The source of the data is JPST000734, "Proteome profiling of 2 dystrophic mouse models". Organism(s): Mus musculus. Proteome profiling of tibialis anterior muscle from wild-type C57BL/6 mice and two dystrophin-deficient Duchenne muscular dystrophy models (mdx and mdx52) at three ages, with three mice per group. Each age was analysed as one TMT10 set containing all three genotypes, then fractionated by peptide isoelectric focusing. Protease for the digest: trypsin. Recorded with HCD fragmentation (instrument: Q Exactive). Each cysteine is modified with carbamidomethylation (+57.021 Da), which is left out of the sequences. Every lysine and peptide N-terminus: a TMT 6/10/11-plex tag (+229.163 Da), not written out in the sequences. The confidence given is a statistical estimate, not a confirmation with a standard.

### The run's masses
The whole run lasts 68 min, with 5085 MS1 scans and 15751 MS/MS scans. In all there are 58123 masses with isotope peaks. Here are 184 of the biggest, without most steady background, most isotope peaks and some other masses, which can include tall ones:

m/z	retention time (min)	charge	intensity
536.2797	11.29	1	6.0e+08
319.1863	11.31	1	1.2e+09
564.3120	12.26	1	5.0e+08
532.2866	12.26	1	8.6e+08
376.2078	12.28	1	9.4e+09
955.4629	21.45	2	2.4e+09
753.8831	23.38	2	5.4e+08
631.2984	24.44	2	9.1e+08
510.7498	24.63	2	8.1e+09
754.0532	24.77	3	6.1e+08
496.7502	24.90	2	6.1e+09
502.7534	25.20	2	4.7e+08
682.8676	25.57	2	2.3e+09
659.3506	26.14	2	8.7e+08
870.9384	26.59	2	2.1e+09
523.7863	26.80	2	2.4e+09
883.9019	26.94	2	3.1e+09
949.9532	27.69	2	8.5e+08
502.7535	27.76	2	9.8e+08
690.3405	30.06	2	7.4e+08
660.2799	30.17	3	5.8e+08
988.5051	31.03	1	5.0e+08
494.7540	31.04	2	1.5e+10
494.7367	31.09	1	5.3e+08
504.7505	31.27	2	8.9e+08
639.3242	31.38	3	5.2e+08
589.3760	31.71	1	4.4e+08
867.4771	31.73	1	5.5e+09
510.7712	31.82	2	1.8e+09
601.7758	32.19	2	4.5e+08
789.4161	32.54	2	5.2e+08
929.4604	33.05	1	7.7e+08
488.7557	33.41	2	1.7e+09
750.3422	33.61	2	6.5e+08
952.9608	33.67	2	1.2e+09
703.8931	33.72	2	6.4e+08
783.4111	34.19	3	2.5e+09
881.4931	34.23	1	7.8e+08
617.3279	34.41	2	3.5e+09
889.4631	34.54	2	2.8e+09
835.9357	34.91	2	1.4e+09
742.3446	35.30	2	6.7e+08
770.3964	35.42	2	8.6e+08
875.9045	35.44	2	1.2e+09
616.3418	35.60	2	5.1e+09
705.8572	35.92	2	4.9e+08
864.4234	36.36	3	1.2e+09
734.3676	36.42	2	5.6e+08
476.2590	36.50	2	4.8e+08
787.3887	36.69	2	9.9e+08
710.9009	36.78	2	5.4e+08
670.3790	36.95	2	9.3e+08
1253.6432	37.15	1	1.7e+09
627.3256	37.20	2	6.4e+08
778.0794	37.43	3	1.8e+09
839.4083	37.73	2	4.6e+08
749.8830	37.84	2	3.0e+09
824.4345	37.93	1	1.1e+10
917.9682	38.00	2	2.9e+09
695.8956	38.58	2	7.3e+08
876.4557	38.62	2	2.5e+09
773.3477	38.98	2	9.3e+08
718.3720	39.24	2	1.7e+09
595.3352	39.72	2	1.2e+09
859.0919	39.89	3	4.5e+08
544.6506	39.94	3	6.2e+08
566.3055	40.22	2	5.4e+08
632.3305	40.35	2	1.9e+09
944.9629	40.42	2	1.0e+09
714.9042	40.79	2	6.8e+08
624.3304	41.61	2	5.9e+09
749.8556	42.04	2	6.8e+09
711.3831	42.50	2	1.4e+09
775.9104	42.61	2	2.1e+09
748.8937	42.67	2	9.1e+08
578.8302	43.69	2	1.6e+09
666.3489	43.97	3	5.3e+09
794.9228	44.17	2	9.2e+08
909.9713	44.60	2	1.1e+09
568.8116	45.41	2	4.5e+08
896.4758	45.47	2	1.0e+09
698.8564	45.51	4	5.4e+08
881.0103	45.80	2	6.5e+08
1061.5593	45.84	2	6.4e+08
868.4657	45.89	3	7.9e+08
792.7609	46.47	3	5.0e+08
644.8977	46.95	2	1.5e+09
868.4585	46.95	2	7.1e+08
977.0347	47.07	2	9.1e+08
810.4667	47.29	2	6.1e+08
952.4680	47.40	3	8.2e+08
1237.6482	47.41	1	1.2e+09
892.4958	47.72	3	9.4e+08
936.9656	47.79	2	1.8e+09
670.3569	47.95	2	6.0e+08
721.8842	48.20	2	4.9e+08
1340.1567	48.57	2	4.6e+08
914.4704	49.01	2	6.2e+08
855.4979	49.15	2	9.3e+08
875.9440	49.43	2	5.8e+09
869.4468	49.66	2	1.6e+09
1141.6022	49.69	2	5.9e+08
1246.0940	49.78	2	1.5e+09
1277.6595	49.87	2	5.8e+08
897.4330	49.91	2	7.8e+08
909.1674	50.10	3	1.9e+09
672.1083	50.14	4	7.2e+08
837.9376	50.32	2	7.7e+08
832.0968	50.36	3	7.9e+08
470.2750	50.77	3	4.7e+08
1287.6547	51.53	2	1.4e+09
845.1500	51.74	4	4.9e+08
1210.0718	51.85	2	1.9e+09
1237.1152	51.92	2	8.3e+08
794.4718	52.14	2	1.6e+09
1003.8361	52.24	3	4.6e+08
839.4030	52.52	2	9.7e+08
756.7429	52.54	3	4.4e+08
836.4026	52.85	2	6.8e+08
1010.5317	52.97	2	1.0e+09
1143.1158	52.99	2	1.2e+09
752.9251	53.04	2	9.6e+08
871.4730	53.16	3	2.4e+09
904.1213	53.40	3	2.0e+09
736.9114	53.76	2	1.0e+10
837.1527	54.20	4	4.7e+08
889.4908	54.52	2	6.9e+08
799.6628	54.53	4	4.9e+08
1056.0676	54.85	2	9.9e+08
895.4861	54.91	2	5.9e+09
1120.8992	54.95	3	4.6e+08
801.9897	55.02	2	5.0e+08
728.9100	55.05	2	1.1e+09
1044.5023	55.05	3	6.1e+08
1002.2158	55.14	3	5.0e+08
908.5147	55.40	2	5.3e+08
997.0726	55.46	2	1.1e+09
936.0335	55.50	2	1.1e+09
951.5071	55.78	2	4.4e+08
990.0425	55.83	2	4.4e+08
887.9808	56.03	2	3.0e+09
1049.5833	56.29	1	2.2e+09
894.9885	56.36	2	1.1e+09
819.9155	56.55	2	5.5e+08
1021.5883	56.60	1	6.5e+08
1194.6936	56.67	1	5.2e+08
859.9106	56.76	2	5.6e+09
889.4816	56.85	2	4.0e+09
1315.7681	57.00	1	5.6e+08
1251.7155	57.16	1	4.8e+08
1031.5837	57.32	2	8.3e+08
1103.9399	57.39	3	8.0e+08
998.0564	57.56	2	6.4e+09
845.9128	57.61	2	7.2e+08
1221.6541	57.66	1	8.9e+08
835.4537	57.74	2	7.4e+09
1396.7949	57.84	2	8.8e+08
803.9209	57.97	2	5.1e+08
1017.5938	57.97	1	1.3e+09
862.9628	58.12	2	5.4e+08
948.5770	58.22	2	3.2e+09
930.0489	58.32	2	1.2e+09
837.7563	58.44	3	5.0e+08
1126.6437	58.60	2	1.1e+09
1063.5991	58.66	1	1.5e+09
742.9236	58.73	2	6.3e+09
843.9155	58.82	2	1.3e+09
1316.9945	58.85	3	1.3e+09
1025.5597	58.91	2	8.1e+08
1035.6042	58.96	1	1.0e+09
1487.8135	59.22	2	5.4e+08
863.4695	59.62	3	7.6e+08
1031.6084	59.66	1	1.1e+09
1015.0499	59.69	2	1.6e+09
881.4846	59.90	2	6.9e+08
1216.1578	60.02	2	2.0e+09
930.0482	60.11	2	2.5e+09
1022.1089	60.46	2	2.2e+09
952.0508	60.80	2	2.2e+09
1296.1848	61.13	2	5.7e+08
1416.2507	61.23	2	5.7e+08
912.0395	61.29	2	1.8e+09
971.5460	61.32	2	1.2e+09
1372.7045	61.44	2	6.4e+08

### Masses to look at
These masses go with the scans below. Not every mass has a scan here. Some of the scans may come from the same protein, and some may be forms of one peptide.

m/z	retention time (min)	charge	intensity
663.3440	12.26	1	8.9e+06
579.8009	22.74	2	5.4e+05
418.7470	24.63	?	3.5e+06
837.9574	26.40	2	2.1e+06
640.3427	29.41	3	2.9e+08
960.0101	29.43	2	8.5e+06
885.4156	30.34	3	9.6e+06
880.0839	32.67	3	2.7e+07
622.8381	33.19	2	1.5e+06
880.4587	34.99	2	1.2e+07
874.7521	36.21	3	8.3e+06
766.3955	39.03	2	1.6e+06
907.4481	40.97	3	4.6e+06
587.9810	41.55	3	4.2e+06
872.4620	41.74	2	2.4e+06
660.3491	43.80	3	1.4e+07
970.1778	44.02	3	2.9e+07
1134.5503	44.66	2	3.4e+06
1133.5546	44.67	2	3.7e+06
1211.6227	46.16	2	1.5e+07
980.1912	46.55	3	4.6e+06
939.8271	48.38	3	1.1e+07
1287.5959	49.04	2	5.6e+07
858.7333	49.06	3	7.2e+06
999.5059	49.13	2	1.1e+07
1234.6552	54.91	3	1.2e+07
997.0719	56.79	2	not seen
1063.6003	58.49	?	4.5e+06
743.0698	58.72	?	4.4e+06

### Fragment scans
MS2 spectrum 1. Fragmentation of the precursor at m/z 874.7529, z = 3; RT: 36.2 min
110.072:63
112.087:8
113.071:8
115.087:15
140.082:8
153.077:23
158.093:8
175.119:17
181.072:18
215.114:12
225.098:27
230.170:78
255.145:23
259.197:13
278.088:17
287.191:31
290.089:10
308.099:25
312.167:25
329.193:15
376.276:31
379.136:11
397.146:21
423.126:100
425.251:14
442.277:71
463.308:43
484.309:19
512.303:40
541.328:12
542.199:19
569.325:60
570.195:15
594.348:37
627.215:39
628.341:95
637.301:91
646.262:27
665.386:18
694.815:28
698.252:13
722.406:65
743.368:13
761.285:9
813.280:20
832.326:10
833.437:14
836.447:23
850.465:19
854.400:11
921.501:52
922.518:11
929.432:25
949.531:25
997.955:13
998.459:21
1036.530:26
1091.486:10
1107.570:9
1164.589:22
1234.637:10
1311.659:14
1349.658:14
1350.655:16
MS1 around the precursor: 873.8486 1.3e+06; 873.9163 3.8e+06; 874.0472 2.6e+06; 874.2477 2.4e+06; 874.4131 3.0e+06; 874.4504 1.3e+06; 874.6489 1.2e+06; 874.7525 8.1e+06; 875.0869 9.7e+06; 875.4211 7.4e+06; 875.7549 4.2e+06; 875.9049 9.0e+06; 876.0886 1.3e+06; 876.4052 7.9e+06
Peak assignments: 175.119 -> y1; 329.193 -> y3; 442.277 -> y4; 628.341 -> y6; 743.368 -> y7; 929.432 -> y9; 637.301 -> y12^2; 694.815 -> y13^2; 287.191 -> b1; 512.303 -> b3; 569.325 -> b4; 836.447 -> b7; 949.531 -> b8; 1234.637 -> b11; 1349.658 -> b12; 997.955 -> b18^2; 158.093 -> y1-NH3; 255.145 -> y2-NH3; 312.167 -> y3-NH3; 425.251 -> y4-NH3; 854.400 -> y8-H2O; 259.197 -> a1; 484.309 -> a3; 541.328 -> a4; 112.087 -> immonium R-NH3; 230.170 -> cleaved tag; 998.459 -> b18^2 13C; 1350.655 -> b12 13C
Candidate peptides:
  GPQGPP[Oxidation]GLP[Oxidation]GDDGMRGEDGEIGPR: 0.70
  something else: 0.30
Source protein: Collagen alpha-1(XI) chain (Col11a1, Q61245), if the peptide is right

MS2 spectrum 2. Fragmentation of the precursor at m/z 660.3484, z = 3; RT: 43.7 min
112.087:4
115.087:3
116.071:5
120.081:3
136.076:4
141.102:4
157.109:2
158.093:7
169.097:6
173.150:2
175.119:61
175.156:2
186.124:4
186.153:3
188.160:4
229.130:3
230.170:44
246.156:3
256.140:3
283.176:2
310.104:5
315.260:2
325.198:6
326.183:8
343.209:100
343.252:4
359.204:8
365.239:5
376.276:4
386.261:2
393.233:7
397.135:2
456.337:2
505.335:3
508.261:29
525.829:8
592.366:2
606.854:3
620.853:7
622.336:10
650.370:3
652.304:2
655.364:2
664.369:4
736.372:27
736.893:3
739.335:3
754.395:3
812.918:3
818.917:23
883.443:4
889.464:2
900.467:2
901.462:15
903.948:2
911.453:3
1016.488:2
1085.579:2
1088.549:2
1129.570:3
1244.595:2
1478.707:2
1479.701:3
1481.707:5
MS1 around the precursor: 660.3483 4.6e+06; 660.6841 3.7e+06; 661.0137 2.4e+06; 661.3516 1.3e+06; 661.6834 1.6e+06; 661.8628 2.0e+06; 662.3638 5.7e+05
Peak assignments: 175.119 -> y1; 246.156 -> y2; 343.209 -> y3; 652.304 -> y6; 739.335 -> y7; 622.336 -> y9^2; 393.233 -> b1; 508.261 -> b2; 736.372 -> b4; 883.443 -> b5; 620.853 -> b6^2; 664.369 -> b7^2; 818.917 -> b10^2; 157.109 -> y1-H2O; 158.093 -> y1-NH3; 229.130 -> y2-NH3; 325.198 -> y3-H2O; 326.183 -> y3-NH3; 655.364 -> b7-H2O^2; 365.239 -> a1; 141.102 -> internal PA-CO; 169.097 -> internal PA; 310.104 -> internal PD[Dehydrated]D; 397.135 -> internal SPD[Dehydrated]D; 505.335 -> internal FK; 592.366 -> internal FKS; 112.087 -> immonium R-NH3; 120.081 -> immonium F; 136.076 -> immonium Y; 230.170 -> cleaved tag
Candidate peptides:
  YDLDFKSPD[Dehydrated]DPAR: 0.45
  YDLDFKSPDD[Dehydrated]PAR: 0.45
  something else: 0.10
Source protein: Beta-enolase (Eno3, P21550)

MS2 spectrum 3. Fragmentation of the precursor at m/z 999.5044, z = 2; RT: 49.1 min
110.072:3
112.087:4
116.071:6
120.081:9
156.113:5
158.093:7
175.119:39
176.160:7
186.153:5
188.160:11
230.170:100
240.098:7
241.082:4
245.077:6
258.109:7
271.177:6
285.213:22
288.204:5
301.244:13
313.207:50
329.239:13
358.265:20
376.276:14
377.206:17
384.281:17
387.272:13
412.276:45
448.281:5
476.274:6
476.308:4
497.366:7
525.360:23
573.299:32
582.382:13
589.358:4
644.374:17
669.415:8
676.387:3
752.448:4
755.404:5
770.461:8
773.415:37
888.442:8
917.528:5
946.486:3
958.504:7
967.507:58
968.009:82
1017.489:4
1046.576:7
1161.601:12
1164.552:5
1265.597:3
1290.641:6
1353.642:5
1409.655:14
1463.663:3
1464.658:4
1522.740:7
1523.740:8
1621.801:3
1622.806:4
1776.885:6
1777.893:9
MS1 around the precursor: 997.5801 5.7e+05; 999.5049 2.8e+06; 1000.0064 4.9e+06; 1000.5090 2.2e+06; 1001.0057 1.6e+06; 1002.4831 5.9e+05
Peak assignments: 175.119 -> y1; 288.204 -> y2; 387.272 -> y3; 644.374 -> y5; 773.415 -> y6; 888.442 -> y7; 1017.489 -> y8; 1164.552 -> y9; 1265.597 -> y10; 1409.655 -> y12; 1522.740 -> y13; 1621.801 -> y14; 377.206 -> b1; 476.274 -> b2; 589.358 -> b3; 158.093 -> y1-NH3; 271.177 -> y2-NH3; 755.404 -> y6-H2O; 412.276 -> b2-CH4SO; 525.360 -> b3-CH4SO; 582.382 -> b4-CH4SO; 669.415 -> b5-CH4SO; 770.461 -> b6-CH4SO; 917.528 -> b7-CH4SO; 1046.576 -> b8-CH4SO; 1161.601 -> b9-CH4SO; 1290.641 -> b10-CH4SO; 448.281 -> a2; 967.507 -> precursor-CH4SO^2; 112.087 -> immonium R-NH3; 120.081 -> immonium F; 230.170 -> cleaved tag; 968.009 -> precursor-CH4SO^2 13C; 1523.740 -> y13 13C; 1622.806 -> y14 13C
Candidate peptides:
  M[Oxidation]VLGSTFEDEQEVIR: 0.99
Source protein: Cytochrome P450 20A1 (Cyp20a1, Q8BKE6)

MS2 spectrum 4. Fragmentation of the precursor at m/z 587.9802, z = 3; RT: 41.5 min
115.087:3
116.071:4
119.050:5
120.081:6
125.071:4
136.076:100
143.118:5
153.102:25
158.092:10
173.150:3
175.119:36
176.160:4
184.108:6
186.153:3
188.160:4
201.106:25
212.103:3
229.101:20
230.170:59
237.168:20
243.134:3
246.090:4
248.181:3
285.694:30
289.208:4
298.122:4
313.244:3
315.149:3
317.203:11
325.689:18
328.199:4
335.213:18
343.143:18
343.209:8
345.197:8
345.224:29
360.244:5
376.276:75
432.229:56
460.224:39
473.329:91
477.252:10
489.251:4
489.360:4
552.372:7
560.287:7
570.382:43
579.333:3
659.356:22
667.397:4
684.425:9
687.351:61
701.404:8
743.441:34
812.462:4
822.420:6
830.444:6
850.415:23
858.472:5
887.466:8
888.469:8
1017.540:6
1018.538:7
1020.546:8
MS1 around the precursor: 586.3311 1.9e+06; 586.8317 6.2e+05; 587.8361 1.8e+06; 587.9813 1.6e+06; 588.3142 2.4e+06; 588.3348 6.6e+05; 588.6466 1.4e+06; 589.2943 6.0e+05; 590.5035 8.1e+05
Peak assignments: 376.276 -> y1; 473.329 -> y2; 237.168 -> y2^2; 570.382 -> y3; 285.694 -> y3^2; 684.425 -> y4; 345.197 -> b1; 460.224 -> b2; 687.351 -> b4; 850.415 -> b5; 552.372 -> y3-H2O; 667.397 -> y4-NH3; 317.203 -> a1; 432.229 -> a2; 560.287 -> a3; 659.356 -> a4; 822.420 -> a5; 184.108 -> internal NP-CO; 201.106 -> internal PM-CO; 212.103 -> internal NP; 229.101 -> internal PM; 246.090 -> internal MN; 343.143 -> internal PMN; 136.076 -> immonium Y; 230.170 -> cleaved tag
Candidate peptides:
  DDQVYPMNPPK: 0.99
Source protein: Myosin-1 (Myh1, Q5SX40)

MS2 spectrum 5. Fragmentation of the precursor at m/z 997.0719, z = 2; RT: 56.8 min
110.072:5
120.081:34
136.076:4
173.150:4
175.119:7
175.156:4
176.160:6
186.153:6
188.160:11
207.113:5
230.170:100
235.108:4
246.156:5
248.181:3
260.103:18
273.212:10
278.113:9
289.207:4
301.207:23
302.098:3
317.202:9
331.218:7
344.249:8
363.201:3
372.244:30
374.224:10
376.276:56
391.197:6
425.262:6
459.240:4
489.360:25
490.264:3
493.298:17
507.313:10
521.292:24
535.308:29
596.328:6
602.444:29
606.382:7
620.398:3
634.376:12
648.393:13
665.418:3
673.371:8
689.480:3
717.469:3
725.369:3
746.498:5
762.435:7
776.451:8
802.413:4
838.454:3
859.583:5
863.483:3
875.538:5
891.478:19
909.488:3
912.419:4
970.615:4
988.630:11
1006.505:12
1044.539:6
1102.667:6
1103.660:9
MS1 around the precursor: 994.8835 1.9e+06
Peak assignments: 376.276 -> y1; 489.360 -> y2; 602.444 -> y3; 717.469 -> y4; 875.538 -> y6; 1102.667 -> y8; 301.207 -> b1; 372.244 -> b2; 535.308 -> b3; 648.393 -> b4; 776.451 -> b5; 891.478 -> b6; 838.454 -> y13-NH3^2; 273.212 -> a1; 344.249 -> a2; 507.313 -> a3; 620.398 -> a4; 863.483 -> a6; 207.113 -> internal AY-CO; 235.108 -> internal AY; 136.076 -> immonium Y; 230.170 -> cleaved tag
Candidate peptides:
  AAYLQN[Deamidated]LNSADLLK: 0.98
Source protein: Myosin-1 (Myh1, Q5SX40)

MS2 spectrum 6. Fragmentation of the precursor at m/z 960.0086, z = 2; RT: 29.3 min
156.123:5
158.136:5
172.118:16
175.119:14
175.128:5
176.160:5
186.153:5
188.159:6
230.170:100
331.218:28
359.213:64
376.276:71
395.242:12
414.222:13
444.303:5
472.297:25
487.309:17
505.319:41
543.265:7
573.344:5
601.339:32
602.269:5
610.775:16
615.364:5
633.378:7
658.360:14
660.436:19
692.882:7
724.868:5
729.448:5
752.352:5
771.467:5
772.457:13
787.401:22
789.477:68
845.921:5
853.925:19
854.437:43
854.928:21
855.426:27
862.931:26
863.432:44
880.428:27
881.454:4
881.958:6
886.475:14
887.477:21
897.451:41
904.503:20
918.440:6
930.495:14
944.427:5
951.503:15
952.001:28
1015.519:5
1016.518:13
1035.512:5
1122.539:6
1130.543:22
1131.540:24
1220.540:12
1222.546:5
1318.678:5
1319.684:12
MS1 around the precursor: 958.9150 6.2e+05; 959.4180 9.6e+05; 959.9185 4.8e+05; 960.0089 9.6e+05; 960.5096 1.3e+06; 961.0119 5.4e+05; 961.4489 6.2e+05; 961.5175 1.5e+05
Peak assignments: 175.119 -> y1; 660.436 -> y3; 789.477 -> y4; 904.503 -> y5; 1318.678 -> y9; 359.213 -> b1; 472.297 -> b2; 601.339 -> b3; 658.360 -> b4; 787.401 -> b5; 886.475 -> b6; 1015.519 -> b7; 1130.543 -> b8; 771.467 -> y4-H2O; 772.457 -> y4-NH3; 887.477 -> y5-NH3; 1016.518 -> y6-NH3; 331.218 -> a1; 444.303 -> a2; 573.344 -> a3; 951.503 -> precursor-NH3^2; 615.364 -> internal EQK; 230.170 -> cleaved tag; 952.001 -> precursor-NH3^2 13C; 1131.540 -> b8 13C
Candidate peptides:
  ELEGEVEN[Deamidated]EQKR: 0.99
Source protein: Myosin-1 (Myh1, Q5SX40) (or a close relative)

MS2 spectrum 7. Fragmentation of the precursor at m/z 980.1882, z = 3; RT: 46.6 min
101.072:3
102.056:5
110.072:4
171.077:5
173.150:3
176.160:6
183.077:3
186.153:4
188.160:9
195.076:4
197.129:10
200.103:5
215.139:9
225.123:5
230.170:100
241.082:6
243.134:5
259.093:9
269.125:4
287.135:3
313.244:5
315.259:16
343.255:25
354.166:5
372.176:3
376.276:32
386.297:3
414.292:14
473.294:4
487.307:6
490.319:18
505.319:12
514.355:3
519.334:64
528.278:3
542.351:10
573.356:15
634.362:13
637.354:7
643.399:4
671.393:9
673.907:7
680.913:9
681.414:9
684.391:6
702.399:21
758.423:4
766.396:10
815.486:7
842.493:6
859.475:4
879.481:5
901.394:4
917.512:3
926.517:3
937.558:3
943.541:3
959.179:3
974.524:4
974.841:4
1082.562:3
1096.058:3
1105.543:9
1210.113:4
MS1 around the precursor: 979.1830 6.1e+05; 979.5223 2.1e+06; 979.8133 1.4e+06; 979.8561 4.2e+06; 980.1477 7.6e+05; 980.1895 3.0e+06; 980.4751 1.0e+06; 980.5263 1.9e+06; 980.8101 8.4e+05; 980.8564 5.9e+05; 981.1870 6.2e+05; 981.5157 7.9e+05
Peak assignments: 376.276 -> y1; 519.334 -> y2; 634.362 -> y3; 680.913 -> y7^2; 343.255 -> b1; 414.292 -> b2; 542.351 -> b3; 671.393 -> b4; 758.423 -> b5; 859.475 -> b6; 315.259 -> a1; 386.297 -> a2; 514.355 -> a3; 643.399 -> a4; 354.166 -> internal LDE[Methyl]-H2O; 372.176 -> internal LDE[Methyl]; 101.072 -> immonium Q; 102.056 -> immonium E; 230.170 -> cleaved tag; 681.414 -> y7^2 13C
Candidate peptides:
  LAQESTM[Oxidation]DVENDKQQLDE[Methyl]K: 0.50
  LAQESTM[Oxidation]DVENDKQQLD[Methyl]EK: 0.25
  something else: 0.25
Source protein: Myosin-1 (Myh1, Q5SX40), if the peptide is right

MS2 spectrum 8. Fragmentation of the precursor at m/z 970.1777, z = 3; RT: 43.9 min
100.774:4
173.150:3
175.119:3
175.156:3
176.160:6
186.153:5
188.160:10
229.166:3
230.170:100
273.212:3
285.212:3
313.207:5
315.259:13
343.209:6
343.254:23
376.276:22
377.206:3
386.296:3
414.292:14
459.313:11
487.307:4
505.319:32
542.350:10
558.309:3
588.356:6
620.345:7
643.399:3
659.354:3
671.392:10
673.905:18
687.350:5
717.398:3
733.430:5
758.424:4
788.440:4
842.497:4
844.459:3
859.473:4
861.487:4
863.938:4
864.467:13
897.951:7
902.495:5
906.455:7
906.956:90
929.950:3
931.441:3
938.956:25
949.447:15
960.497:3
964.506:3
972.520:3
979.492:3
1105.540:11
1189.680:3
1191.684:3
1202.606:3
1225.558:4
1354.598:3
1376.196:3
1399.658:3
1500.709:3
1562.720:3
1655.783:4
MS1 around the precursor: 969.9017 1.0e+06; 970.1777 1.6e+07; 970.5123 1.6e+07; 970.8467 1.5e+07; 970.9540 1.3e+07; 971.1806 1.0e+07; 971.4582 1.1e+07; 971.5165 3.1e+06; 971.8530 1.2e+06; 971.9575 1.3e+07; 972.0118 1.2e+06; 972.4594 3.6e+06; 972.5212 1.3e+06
Peak assignments: 376.276 -> y1; 505.319 -> y2; 620.345 -> y3; 733.430 -> y4; 861.487 -> y5; 673.905 -> y7^2; 788.440 -> y9^2; 902.495 -> y11^2; 343.254 -> b1; 414.292 -> b2; 542.350 -> b3; 671.392 -> b4; 758.424 -> b5; 859.473 -> b6; 1105.540 -> b8; 1562.720 -> b12; 960.497 -> b13^2; 1202.606 -> b17^2; 487.307 -> y2-H2O; 844.459 -> y5-NH3; 315.259 -> a1; 386.296 -> a2; 643.399 -> a4; 964.506 -> precursor-NH3^3; 230.170 -> cleaved tag
Candidate peptides:
  LAQESTMDVENDKQQLDEK: 0.99
Source protein: Myosin-1 (Myh1, Q5SX40)

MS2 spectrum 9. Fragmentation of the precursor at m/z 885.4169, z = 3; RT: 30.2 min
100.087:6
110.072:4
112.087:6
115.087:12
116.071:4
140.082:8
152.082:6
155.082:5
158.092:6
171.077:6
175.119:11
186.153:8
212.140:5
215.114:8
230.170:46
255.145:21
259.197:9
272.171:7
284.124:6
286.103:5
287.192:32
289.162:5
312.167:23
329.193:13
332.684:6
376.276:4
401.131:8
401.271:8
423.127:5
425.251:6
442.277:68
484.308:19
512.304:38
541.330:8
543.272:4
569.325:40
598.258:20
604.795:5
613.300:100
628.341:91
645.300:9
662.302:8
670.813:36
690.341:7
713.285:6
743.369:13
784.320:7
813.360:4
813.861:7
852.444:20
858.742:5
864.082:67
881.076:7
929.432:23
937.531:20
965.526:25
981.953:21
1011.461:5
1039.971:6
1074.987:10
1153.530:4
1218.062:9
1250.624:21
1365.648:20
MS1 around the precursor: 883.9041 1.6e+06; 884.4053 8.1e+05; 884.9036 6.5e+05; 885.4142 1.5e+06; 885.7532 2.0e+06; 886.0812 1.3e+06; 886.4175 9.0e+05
Peak assignments: 175.119 -> y1; 272.171 -> y2; 329.193 -> y3; 442.277 -> y4; 628.341 -> y6; 743.369 -> y7; 929.432 -> y9; 543.272 -> y10^2; 645.300 -> y12^2; 287.192 -> b1; 512.304 -> b3; 569.325 -> b4; 852.444 -> b7; 965.526 -> b8; 1250.624 -> b11; 1365.648 -> b12; 158.092 -> y1-NH3; 255.145 -> y2-NH3; 312.167 -> y3-NH3; 425.251 -> y4-NH3; 613.300 -> y12-CH4SO^2; 259.197 -> a1; 484.308 -> a3; 541.330 -> a4; 937.531 -> a8; 864.082 -> precursor-CH4SO^3; 155.082 -> internal GP; 171.077 -> internal GP[Oxidation]; 284.124 -> internal GP[Oxidation]P[Oxidation]; 286.103 -> internal P[Oxidation]GD; 401.131 -> internal P[Oxidation]GDD; 112.087 -> immonium R-NH3; 230.170 -> cleaved tag
Candidate peptides:
  GPQGP[Oxidation]P[Oxidation]GLP[Oxidation]GDDGM[Oxidation]RGEDGEIGPR: 0.75
  something else: 0.25
Source protein: Collagen alpha-1(XI) chain (Col11a1, Q61245), if the peptide is right

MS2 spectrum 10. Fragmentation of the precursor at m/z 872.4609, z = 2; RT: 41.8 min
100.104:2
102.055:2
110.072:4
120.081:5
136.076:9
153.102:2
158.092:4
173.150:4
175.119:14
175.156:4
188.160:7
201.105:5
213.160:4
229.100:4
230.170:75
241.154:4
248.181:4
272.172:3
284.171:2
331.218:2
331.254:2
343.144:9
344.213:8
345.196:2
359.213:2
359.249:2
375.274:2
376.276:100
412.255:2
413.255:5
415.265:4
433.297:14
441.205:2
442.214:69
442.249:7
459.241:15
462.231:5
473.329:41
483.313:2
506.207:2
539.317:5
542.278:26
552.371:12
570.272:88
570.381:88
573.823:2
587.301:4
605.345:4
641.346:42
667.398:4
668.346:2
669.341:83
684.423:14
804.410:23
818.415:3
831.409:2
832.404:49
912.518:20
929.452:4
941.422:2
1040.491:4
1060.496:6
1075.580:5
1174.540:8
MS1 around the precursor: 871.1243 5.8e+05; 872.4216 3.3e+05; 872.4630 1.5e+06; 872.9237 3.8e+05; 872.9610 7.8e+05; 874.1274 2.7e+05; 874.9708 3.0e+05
Relative to scan 4, the neutral mass is about 18.01 Da lighter. Shared peaks include scan 4's b1, y1, y2, y3 and y4. Shifted by that mass: that scan's b2 to 442.214, b4 to 669.341, b5 to 832.404.
Peak assignments: 376.276 -> y1; 473.329 -> y2; 570.381 -> y3; 684.423 -> y4; 912.518 -> y6; 1075.580 -> y7; 345.196 -> b1; 442.214 -> b2; 570.272 -> b3; 669.341 -> b4; 832.404 -> b5; 929.452 -> b6; 1060.496 -> b7; 1174.540 -> b8; 359.249 -> y1-NH3; 552.371 -> y3-H2O; 667.398 -> y4-NH3; 542.278 -> a3; 641.346 -> a4; 804.410 -> a5; 201.105 -> internal PM-CO; 229.100 -> internal PM; 343.144 -> internal PMN; 506.207 -> internal YPMN; 136.076 -> immonium Y; 230.170 -> cleaved tag
Candidate peptides:
  DD[Dehydrated]QVYPMNPPK: 0.85
  D[Dehydrated]DQVYPMNPPK: 0.05
Source protein: Myosin-1 (Myh1, Q5SX40)

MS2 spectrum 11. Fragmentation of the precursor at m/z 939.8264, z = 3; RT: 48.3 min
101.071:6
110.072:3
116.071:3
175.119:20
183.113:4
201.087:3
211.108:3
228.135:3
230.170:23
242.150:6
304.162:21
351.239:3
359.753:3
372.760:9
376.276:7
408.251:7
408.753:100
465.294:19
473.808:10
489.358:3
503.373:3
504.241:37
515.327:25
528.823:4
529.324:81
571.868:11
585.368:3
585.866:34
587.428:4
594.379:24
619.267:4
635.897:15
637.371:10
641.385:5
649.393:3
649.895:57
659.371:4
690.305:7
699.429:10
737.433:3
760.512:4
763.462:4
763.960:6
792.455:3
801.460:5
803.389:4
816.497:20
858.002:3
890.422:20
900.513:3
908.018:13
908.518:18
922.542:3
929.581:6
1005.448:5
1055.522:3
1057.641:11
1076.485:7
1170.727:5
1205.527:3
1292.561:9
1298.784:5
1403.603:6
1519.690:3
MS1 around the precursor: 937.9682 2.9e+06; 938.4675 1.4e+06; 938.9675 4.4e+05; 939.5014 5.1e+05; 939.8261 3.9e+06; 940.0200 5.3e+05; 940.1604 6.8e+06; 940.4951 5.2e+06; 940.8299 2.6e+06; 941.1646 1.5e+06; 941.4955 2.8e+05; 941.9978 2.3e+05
Peak assignments: 175.119 -> y1; 304.162 -> y2; 504.241 -> y4; 619.267 -> y5; 690.305 -> y6; 803.389 -> y7; 890.422 -> y8; 1005.448 -> y9; 1076.485 -> y10; 1205.527 -> y11; 1292.561 -> y12; 1519.690 -> y14; 587.428 -> b1; 351.239 -> b2^2; 816.497 -> b3; 408.753 -> b3^2; 929.581 -> b4; 465.294 -> b4^2; 1057.641 -> b5; 529.324 -> b5^2; 1170.727 -> b6; 585.866 -> b6^2; 1298.784 -> b7; 649.895 -> b7^2; 699.429 -> b8^2; 763.462 -> b9^2; 1403.603 -> y13-NH3; 641.385 -> b7-NH3^2; 201.087 -> internal EA; 228.135 -> internal QV; 242.150 -> internal LQ; 101.071 -> immonium Q; 230.170 -> cleaved tag; 763.960 -> b9^2 13C
Candidate peptides:
  KNDLQLQVQSEADSLADAEER: 0.99
Source protein: Myosin-1 (Myh1, Q5SX40) (or a close relative)

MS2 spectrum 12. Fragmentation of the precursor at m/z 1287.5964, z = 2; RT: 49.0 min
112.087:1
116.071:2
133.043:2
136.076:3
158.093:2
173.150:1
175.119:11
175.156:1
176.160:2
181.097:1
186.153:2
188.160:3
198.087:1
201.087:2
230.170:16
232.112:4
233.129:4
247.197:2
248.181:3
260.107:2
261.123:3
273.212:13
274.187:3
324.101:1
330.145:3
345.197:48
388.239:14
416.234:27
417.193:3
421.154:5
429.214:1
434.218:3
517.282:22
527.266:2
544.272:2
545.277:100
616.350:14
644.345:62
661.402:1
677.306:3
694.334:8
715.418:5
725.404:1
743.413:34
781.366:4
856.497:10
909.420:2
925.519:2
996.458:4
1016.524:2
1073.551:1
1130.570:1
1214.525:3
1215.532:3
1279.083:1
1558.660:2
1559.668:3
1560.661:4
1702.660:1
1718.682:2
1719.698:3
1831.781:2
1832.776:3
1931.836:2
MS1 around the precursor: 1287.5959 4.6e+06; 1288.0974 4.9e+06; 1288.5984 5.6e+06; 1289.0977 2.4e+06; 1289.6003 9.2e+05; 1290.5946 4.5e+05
Peak assignments: 175.119 -> y1; 274.187 -> y2; 434.218 -> y3; 694.334 -> y5; 781.366 -> y6; 909.420 -> y7; 996.458 -> y8; 1214.525 -> y10; 1558.660 -> y14; 1718.682 -> y15; 1831.781 -> y16; 345.197 -> b1; 416.234 -> b2; 545.277 -> b3; 644.345 -> b4; 743.413 -> b5; 856.497 -> b6; 1016.524 -> b7; 1073.551 -> b8; 1130.570 -> b9; 158.093 -> y1-NH3; 417.193 -> y3-NH3; 677.306 -> y5-NH3; 527.266 -> b3-H2O; 725.404 -> b5-H2O; 388.239 -> a2; 517.282 -> a3; 616.350 -> a4; 715.418 -> a5; 1279.083 -> precursor-NH3^2; 201.087 -> internal AE; 232.112 -> internal CV-CO; 233.129 -> internal PY-CO; 260.107 -> internal CV; 261.123 -> internal PY; 324.101 -> internal YC; 421.154 -> internal PYC; 112.087 -> immonium R-NH3; 133.043 -> immonium C(cam); 136.076 -> immonium Y; 230.170 -> cleaved tag; 1215.532 -> y10 13C; 1559.668 -> y14 13C; 1560.661 -> y14 13C2; 1719.698 -> y15 13C; 1832.776 -> y16 13C
Candidate peptides:
  DAEVVLCGGTESMSQSPYCVR: 0.99
Source protein: 3-ketoacyl-CoA thiolase, mitochondrial (Acaa2, Q8BWT1)

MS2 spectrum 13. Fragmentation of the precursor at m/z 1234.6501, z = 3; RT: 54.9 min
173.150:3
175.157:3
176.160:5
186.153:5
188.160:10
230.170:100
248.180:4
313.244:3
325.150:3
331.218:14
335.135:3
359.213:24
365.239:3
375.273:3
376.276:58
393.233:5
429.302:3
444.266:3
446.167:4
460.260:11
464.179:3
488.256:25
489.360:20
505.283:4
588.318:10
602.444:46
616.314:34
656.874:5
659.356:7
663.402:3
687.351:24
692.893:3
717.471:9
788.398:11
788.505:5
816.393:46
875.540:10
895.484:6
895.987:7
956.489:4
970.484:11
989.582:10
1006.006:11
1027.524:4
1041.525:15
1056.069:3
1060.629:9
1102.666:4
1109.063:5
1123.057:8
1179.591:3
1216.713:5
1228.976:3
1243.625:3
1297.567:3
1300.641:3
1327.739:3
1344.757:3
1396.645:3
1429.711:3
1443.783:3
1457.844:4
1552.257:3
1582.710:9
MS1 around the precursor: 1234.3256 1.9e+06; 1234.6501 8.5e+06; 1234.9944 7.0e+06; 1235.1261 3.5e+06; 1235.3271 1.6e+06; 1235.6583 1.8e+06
Compared with scan 5, this peptide measures about 1708.80 Da heavier. The peaks in common include that scan's y1, y2, y3, y4, y6 and y8.
Peak assignments: 376.276 -> y1; 489.360 -> y2; 602.444 -> y3; 717.471 -> y4; 788.505 -> y5; 875.540 -> y6; 989.582 -> y7; 1102.666 -> y8; 1216.713 -> y9; 1344.757 -> y10; 1457.844 -> y11; 1060.629 -> y15^2; 1443.783 -> y23^2; 359.213 -> b1; 488.256 -> b2; 616.314 -> b3; 687.351 -> b4; 816.393 -> b5; 1297.567 -> b10; 1396.645 -> b11; 1582.710 -> b13; 970.484 -> b14^2; 1006.006 -> b15^2; 1041.525 -> b16^2; 1123.057 -> b17^2; 1179.591 -> b18^2; 1243.625 -> b19^2; 1300.641 -> b20^2; 1327.739 -> y10-NH3; 331.218 -> a1; 460.260 -> a2; 588.318 -> a3; 659.356 -> a4; 788.398 -> a5; 1228.976 -> precursor-NH3^3; 429.302 -> internal KA; 663.402 -> internal KAAY; 230.170 -> cleaved tag
Candidate peptides:
  EEQAEPD[Dehydrated]GTEVADKAAYLQNLNSADLLK: 0.55
  EEQAEPDGT[Dehydrated]EVADKAAYLQNLNSADLLK: 0.10
  EEQAEPDGTEVAD[Dehydrated]KAAYLQNLNSADLLK: 0.10
  EEQAEPDGTE[Dehydrated]VADKAAYLQNLNSADLLK: 0.10
  something else: 0.15
Source protein: Myosin-1 (Myh1, Q5SX40)

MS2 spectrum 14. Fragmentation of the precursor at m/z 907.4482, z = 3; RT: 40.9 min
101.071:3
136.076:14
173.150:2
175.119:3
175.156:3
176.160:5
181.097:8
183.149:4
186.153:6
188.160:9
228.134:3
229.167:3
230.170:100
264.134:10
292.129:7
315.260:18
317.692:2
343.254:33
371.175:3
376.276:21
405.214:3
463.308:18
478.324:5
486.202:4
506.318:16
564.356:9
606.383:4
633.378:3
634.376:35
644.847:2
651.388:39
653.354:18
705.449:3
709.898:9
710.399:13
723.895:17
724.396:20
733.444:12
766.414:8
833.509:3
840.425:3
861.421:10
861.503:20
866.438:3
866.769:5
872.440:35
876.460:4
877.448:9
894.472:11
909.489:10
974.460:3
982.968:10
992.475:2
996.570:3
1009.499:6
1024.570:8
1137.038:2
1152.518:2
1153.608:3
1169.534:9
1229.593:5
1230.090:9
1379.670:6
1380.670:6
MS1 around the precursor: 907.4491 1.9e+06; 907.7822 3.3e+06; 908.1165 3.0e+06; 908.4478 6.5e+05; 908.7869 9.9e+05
Peak assignments: none
Candidate peptides: not identified

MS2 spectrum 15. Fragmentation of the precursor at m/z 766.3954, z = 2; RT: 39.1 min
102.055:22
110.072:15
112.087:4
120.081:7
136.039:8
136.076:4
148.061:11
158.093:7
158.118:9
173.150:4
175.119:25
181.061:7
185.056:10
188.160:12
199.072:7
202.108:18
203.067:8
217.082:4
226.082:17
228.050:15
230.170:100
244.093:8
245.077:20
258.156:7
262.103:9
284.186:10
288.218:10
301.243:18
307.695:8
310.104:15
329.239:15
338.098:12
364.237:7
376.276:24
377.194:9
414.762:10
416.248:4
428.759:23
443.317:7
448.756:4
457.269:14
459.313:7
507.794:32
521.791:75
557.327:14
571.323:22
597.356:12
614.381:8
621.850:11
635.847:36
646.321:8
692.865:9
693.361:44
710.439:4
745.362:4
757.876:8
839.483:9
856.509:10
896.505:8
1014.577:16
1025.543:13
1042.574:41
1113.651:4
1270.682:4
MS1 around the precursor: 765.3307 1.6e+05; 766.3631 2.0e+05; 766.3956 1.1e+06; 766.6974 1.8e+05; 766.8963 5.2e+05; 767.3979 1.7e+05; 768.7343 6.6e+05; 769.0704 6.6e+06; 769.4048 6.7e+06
Peak assignments: 148.061 -> y1; 262.103 -> y2; 329.239 -> b1; 614.381 -> b3; 856.509 -> b5; 428.759 -> b5^2; 457.269 -> b6^2; 1042.574 -> b7; 521.791 -> b7^2; 571.323 -> b8^2; 1270.682 -> b9; 635.847 -> b9^2; 692.865 -> b10^2; 244.093 -> y2-H2O; 245.077 -> y2-NH3; 597.356 -> b3-NH3; 710.439 -> b4-NH3; 839.483 -> b5-NH3; 896.505 -> b6-NH3; 448.756 -> b6-NH3^2; 1025.543 -> b7-NH3; 301.243 -> a1; 1014.577 -> a7; 757.876 -> precursor-NH3^2; 102.055 -> immonium E; 112.087 -> immonium R-NH3; 230.170 -> cleaved tag
Candidate peptides:
  VRELEGEVENE: 0.99
Source protein: Myosin-1 (Myh1, Q5SX40) (or a close relative)

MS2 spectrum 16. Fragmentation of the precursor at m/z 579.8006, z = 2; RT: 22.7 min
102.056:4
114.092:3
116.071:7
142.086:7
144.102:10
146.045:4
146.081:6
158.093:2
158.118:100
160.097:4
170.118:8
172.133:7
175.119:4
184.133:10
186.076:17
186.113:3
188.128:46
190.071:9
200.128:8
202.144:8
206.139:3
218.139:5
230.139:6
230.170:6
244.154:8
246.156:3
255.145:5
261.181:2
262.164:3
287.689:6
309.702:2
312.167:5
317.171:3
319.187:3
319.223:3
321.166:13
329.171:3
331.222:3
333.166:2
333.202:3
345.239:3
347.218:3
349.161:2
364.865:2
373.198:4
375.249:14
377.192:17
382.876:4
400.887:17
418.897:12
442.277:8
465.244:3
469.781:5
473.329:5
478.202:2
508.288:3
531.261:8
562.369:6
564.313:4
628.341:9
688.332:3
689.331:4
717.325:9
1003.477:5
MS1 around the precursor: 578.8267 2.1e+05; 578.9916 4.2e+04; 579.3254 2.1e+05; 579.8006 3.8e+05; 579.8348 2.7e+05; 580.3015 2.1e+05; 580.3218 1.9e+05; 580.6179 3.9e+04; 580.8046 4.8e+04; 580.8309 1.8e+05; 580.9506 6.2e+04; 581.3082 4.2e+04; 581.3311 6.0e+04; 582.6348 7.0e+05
Peak assignments: 175.119 -> y1; 442.277 -> y4; 628.341 -> y6; 531.261 -> b3; 717.325 -> b5; 158.093 -> y1-NH3; 255.145 -> y2-NH3; 312.167 -> y3-NH3; 689.331 -> a5; 102.056 -> immonium E; 230.170 -> cleaved tag
Candidate peptides:
  GEDGEIGPR: 0.90
Source protein: Collagen alpha-1(XI) chain (Col11a1, Q61245)

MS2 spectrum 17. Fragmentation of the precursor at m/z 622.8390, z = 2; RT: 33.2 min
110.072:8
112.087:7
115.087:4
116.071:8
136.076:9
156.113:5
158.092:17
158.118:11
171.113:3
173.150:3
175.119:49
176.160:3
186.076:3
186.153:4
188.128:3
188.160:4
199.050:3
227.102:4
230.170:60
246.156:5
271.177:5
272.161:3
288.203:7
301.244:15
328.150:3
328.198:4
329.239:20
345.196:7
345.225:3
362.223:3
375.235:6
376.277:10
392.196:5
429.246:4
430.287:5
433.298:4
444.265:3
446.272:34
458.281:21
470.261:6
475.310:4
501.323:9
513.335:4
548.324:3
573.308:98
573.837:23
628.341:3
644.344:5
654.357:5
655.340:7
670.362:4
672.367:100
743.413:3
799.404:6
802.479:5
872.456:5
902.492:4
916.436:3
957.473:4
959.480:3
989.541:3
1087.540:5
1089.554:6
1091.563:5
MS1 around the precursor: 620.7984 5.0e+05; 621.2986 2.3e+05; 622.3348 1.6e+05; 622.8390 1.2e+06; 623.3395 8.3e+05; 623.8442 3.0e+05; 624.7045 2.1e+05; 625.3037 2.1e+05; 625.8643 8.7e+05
Peak assignments: 175.119 -> y1; 288.203 -> y2; 345.225 -> y3; 446.272 -> y4; 672.367 -> y6; 916.436 -> y8; 329.239 -> b1; 458.281 -> b2; 573.308 -> b3; 670.362 -> b4; 799.404 -> b5; 957.473 -> b7; 158.092 -> y1-NH3; 271.177 -> y2-NH3; 328.198 -> y3-NH3; 429.246 -> y4-NH3; 654.357 -> y6-H2O; 655.340 -> y6-NH3; 301.244 -> a1; 430.287 -> a2; 171.113 -> internal GL; 227.102 -> internal PE; 272.161 -> internal TGL; 328.150 -> internal PET; 112.087 -> immonium R-NH3; 230.170 -> cleaved tag
Candidate peptides:
  VEDPETGLR: 0.99
Source protein: Plectin (Plec, Q9QXS1)

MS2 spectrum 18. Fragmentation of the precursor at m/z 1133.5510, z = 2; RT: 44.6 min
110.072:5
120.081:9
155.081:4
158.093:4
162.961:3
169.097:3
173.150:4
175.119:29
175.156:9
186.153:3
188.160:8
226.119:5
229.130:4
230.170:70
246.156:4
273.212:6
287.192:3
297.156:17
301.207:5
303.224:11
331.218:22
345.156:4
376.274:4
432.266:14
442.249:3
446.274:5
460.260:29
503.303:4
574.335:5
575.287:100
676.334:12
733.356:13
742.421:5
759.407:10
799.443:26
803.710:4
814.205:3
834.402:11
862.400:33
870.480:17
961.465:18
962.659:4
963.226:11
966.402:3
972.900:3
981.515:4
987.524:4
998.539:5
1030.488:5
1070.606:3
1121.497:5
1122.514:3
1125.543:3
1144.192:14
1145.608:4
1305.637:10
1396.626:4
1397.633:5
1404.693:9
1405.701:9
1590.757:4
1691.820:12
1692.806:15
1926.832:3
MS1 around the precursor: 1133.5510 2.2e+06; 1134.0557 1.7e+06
Peak assignments: 175.119 -> y1; 246.156 -> y2; 446.274 -> y4; 574.335 -> y5; 742.421 -> y7; 799.443 -> y8; 870.480 -> y9; 998.539 -> y10; 1145.608 -> y11; 1305.637 -> y12; 1590.757 -> y15; 1691.820 -> y16; 331.218 -> b1; 460.260 -> b2; 575.287 -> b3; 676.334 -> b4; 733.356 -> b5; 862.400 -> b6; 961.465 -> b7; 1121.497 -> b8; 1396.626 -> b10; 158.093 -> y1-NH3; 229.130 -> y2-NH3; 981.515 -> y10-NH3; 442.249 -> b2-H2O; 303.224 -> a1; 432.266 -> a2; 834.402 -> a6; 155.081 -> internal GP; 169.097 -> internal PA; 226.119 -> internal AGP; 297.156 -> internal PAQ; 120.081 -> immonium F; 230.170 -> cleaved tag; 1397.633 -> b10 13C
Candidate peptides:
  TEDTGEVCFQAGPAQSLAR: 0.99
Source protein: Obscurin-like protein 1 (Obsl1, D3YYU8)

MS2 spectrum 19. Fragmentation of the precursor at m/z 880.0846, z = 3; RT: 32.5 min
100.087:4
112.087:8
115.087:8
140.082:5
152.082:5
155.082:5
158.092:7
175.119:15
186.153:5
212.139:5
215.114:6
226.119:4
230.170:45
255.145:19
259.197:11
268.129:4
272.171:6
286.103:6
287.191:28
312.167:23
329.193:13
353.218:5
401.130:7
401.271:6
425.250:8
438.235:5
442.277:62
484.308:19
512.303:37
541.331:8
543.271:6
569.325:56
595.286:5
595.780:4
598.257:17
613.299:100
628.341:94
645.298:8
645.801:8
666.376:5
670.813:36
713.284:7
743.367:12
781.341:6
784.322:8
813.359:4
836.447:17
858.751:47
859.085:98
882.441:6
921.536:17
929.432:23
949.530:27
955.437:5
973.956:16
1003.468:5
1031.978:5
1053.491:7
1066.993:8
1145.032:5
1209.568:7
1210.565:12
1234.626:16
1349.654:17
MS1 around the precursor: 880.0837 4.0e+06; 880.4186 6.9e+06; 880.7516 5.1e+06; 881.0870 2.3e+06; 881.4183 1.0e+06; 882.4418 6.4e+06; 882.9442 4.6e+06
Against scan 16, this peptide measures about 1479.65 Da heavier. Shared peaks include that scan's y1, y4 and y6.
Peak assignments: 175.119 -> y1; 272.171 -> y2; 329.193 -> y3; 442.277 -> y4; 628.341 -> y6; 743.367 -> y7; 929.432 -> y9; 543.271 -> y10^2; 645.298 -> y12^2; 287.191 -> b1; 512.303 -> b3; 569.325 -> b4; 666.376 -> b5; 836.447 -> b7; 949.530 -> b8; 1234.626 -> b11; 1349.654 -> b12; 158.092 -> y1-NH3; 255.145 -> y2-NH3; 312.167 -> y3-NH3; 425.250 -> y4-NH3; 613.299 -> y12-CH4SO^2; 259.197 -> a1; 484.308 -> a3; 541.331 -> a4; 921.536 -> a8; 858.751 -> precursor-CH4SO^3; 155.082 -> internal GP; 226.119 -> internal PQ; 268.129 -> internal GPP[Oxidation]; 286.103 -> internal P[Oxidation]GD; 401.130 -> internal P[Oxidation]GDD; 112.087 -> immonium R-NH3; 230.170 -> cleaved tag; 645.801 -> y12^2 13C; 859.085 -> precursor-CH4SO^3 13C
Candidate peptides:
  GPQGPP[Oxidation]GLP[Oxidation]GDDGM[Oxidation]RGEDGEIGPR: 0.75
  something else: 0.25
Source protein: Collagen alpha-1(XI) chain (Col11a1, Q61245), if the peptide is right

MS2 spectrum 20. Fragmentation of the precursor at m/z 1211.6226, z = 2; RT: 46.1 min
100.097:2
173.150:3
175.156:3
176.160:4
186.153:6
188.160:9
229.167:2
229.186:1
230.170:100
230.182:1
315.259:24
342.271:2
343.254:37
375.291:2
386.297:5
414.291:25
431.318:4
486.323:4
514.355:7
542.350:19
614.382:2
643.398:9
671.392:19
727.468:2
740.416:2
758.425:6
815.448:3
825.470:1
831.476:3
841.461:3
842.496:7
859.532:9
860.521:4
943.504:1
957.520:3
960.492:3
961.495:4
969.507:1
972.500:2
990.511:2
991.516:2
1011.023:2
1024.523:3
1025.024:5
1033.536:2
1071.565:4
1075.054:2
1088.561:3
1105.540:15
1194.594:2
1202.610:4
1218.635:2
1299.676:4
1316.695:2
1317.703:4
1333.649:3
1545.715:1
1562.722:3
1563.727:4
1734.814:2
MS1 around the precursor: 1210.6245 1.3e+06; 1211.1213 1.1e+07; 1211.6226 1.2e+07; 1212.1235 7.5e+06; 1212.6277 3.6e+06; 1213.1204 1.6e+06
Compared with scan 8, this peptide measures about 486.28 Da lighter. The peaks in common include scan 8's b1, b2, b3, b4, b5, b8, b12 and b13^2.
Peak assignments: 343.254 -> b1; 414.291 -> b2; 542.350 -> b3; 671.392 -> b4; 758.425 -> b5; 990.511 -> b7; 1105.540 -> b8; 1333.649 -> b10; 1562.722 -> b12; 960.492 -> b13^2; 1024.523 -> b14^2; 1088.561 -> b15^2; 842.496 -> y5-H2O; 957.520 -> y6-H2O; 1071.565 -> y7-H2O; 1299.676 -> y9-H2O; 1734.814 -> y13-NH3; 740.416 -> b5-H2O; 841.461 -> b6-H2O; 972.500 -> b7-H2O; 315.259 -> a1; 386.297 -> a2; 514.355 -> a3; 643.398 -> a4; 1202.610 -> precursor-H2O^2; 486.323 -> internal KQ; 614.382 -> internal KQQ; 727.468 -> internal KQQL; 230.170 -> cleaved tag; 991.516 -> b7 13C; 1025.024 -> b14^2 13C; 1563.727 -> b12 13C
Candidate peptides:
  LAQESTMDVENDKQQLD: 0.90
Source protein: Myosin-1 (Myh1, Q5SX40)

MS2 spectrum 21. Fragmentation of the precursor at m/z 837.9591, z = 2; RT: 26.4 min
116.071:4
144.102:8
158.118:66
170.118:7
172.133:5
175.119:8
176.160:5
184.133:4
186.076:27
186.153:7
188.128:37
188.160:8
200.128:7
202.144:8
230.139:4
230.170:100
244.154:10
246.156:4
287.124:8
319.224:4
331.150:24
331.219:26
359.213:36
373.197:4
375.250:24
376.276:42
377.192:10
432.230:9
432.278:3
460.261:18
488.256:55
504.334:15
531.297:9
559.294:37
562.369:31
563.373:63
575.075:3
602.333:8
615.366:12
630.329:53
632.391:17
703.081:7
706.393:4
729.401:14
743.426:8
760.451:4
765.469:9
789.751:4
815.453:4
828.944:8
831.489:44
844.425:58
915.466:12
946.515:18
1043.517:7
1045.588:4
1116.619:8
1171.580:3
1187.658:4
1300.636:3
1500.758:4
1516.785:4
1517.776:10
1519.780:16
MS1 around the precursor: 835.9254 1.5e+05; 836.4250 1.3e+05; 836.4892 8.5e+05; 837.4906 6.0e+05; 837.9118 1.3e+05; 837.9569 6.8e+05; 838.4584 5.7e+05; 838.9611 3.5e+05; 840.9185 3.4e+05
Peak assignments: 376.276 -> y1; 504.334 -> y2; 632.391 -> y3; 760.451 -> y4; 831.489 -> y5; 946.515 -> y6; 1045.588 -> y7; 1116.619 -> y8; 1187.658 -> y9; 359.213 -> b1; 488.256 -> b2; 559.294 -> b3; 630.329 -> b4; 729.401 -> b5; 844.425 -> b6; 915.466 -> b7; 1043.517 -> b8; 1171.580 -> b9; 615.366 -> y3-NH3; 743.426 -> y4-NH3; 331.219 -> a1; 460.261 -> a2; 531.297 -> a3; 602.333 -> a4; 828.944 -> precursor-H2O^2; 230.170 -> cleaved tag
Candidate peptides:
  EEAAVDAQQQK: 0.99
Source protein: Plectin (Plec, Q9QXS1)

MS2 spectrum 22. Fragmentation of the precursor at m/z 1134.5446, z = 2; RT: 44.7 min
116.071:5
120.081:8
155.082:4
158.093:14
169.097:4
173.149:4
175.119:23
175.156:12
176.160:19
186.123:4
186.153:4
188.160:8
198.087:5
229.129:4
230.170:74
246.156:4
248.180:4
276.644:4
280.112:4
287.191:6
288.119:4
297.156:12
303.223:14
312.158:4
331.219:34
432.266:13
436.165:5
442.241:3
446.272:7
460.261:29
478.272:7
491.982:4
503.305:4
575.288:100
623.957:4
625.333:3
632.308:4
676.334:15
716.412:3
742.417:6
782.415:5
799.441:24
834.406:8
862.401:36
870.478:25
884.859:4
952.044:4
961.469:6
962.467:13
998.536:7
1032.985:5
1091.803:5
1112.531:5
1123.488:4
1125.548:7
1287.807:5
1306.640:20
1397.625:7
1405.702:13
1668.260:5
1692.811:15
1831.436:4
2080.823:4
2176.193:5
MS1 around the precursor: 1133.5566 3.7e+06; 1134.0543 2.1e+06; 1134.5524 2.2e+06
Peak assignments: 175.119 -> y1; 246.156 -> y2; 446.272 -> y4; 742.417 -> y7; 799.441 -> y8; 870.478 -> y9; 1306.640 -> y12; 1405.702 -> y13; 1692.811 -> y16; 331.219 -> b1; 460.261 -> b2; 575.288 -> b3; 676.334 -> b4; 862.401 -> b6; 961.469 -> b7; 1397.625 -> b10; 158.093 -> y1-NH3; 229.129 -> y2-NH3; 782.415 -> y8-NH3; 303.223 -> a1; 432.266 -> a2; 834.406 -> a6; 155.082 -> internal GP; 169.097 -> internal PA; 288.119 -> internal TGE; 297.156 -> internal PAQ; 120.081 -> immonium F; 230.170 -> cleaved tag; 962.467 -> b7 13C
Candidate peptides:
  TEDTGEVCFQ[Deamidated]AGPAQSLAR with an M+1 precursor: 0.90
Source protein: Obscurin-like protein 1 (Obsl1, D3YYU8)

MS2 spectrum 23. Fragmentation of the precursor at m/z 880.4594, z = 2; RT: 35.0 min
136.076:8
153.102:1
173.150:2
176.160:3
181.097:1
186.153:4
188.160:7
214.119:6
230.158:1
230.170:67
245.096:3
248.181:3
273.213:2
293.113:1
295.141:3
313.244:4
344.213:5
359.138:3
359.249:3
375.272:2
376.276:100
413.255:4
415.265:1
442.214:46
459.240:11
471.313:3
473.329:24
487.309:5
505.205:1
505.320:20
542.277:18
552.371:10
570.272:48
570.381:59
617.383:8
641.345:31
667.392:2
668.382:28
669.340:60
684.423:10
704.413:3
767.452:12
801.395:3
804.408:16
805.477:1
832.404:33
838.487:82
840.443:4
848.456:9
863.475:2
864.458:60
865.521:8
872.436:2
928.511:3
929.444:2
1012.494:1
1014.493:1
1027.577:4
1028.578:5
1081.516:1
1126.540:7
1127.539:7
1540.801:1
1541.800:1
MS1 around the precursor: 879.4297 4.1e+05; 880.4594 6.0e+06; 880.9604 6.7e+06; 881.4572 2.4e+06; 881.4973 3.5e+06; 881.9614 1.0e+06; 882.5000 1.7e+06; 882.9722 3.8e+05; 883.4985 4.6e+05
Peak assignments: 376.276 -> y1; 473.329 -> y2; 570.381 -> y3; 684.423 -> y4; 928.511 -> y6; 442.214 -> b2; 570.272 -> b3; 669.340 -> b4; 832.404 -> b5; 359.249 -> y1-NH3; 552.371 -> y3-H2O; 667.392 -> y4-NH3; 1027.577 -> y7-CH4SO; 1012.494 -> b7-CH4SO; 1126.540 -> b8-CH4SO; 542.277 -> a3; 641.345 -> a4; 804.408 -> a5; 848.456 -> precursor-CH4SO^2; 245.096 -> internal PM[Oxidation]; 359.138 -> internal PM[Oxidation]N; 136.076 -> immonium Y; 230.170 -> cleaved tag; 1028.578 -> y7-CH4SO 13C; 1127.539 -> b8-CH4SO 13C
Candidate peptides:
  D[Dehydrated]DQVYPM[Oxidation]NPPK: 0.45
  DD[Dehydrated]QVYPM[Oxidation]NPPK: 0.45
Source protein: Myosin-1 (Myh1, Q5SX40)

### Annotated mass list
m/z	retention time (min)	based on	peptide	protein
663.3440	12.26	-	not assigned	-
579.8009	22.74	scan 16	GEDGEIGPR	Col11a1
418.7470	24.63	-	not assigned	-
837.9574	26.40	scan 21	EEAAVDAQQQK	Plec
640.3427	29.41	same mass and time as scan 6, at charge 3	ELEGEVEN[Deamidated]EQKR	Myh1 (or a close relative)
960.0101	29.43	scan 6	ELEGEVEN[Deamidated]EQKR	Myh1 (or a close relative)
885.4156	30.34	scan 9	GPQGP[Oxidation]P[Oxidation]GLP[Oxidation]GDDGM[Oxidation]RGEDGEIGPR (uncertain)	Col11a1, if the peptide is right
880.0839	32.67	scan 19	GPQGPP[Oxidation]GLP[Oxidation]GDDGM[Oxidation]RGEDGEIGPR (uncertain)	Col11a1, if the peptide is right
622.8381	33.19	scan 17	VEDPETGLR	Plec
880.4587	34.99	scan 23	D[Dehydrated]DQVYPM[Oxidation]NPPK (site uncertain)	Myh1
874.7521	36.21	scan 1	GPQGPP[Oxidation]GLP[Oxidation]GDDGMRGEDGEIGPR (uncertain)	Col11a1, if the peptide is right
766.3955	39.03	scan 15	VRELEGEVENE	Myh1 (or a close relative)
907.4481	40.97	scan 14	not assigned	-
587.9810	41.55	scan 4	DDQVYPMNPPK	Myh1
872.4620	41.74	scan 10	DD[Dehydrated]QVYPMNPPK (site uncertain)	Myh1
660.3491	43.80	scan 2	YDLDFKSPD[Dehydrated]DPAR (site uncertain)	Eno3
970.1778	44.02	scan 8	LAQESTMDVENDKQQLDEK	Myh1
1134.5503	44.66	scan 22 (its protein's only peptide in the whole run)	TEDTGEVCFQ[Deamidated]AGPAQSLAR with an M+1 precursor	Obsl1 (rests on one peptide)
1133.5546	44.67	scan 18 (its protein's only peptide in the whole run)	TEDTGEVCFQAGPAQSLAR	Obsl1 (rests on one peptide)
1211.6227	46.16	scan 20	LAQESTMDVENDKQQLD	Myh1
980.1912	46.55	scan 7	LAQESTM[Oxidation]DVENDKQQLDE[Methyl]K (uncertain)	Myh1, if the peptide is right
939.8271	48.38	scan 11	KNDLQLQVQSEADSLADAEER	Myh1 (or a close relative)
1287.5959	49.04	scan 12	DAEVVLCGGTESMSQSPYCVR	Acaa2
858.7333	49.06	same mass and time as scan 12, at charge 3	DAEVVLCGGTESMSQSPYCVR	Acaa2
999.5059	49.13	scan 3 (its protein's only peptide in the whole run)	M[Oxidation]VLGSTFEDEQEVIR	Cyp20a1 (rests on one peptide)
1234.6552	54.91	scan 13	EEQAEPD[Dehydrated]GTEVADKAAYLQNLNSADLLK (site uncertain)	Myh1
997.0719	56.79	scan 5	AAYLQN[Deamidated]LNSADLLK	Myh1
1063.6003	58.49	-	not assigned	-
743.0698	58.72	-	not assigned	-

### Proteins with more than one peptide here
- Scans 4, 5, 6, 8, 10, 11, 13, 15, 20 and 23: 8 peptides of Myosin-1 (Myh1, Q5SX40). These scans cover residues 74-84, 373-400, 891-911, 1068-1086 and 1826-1839 of its 1942 residues. 3 of the peptides could also come from a close relative. Scan 7 may belong here too.
- Scans 17 and 21: 2 peptides of Plectin (Plec, Q9QXS1). These scans cover residues 1550-1560 and 3016-3024 of its 4691 residues.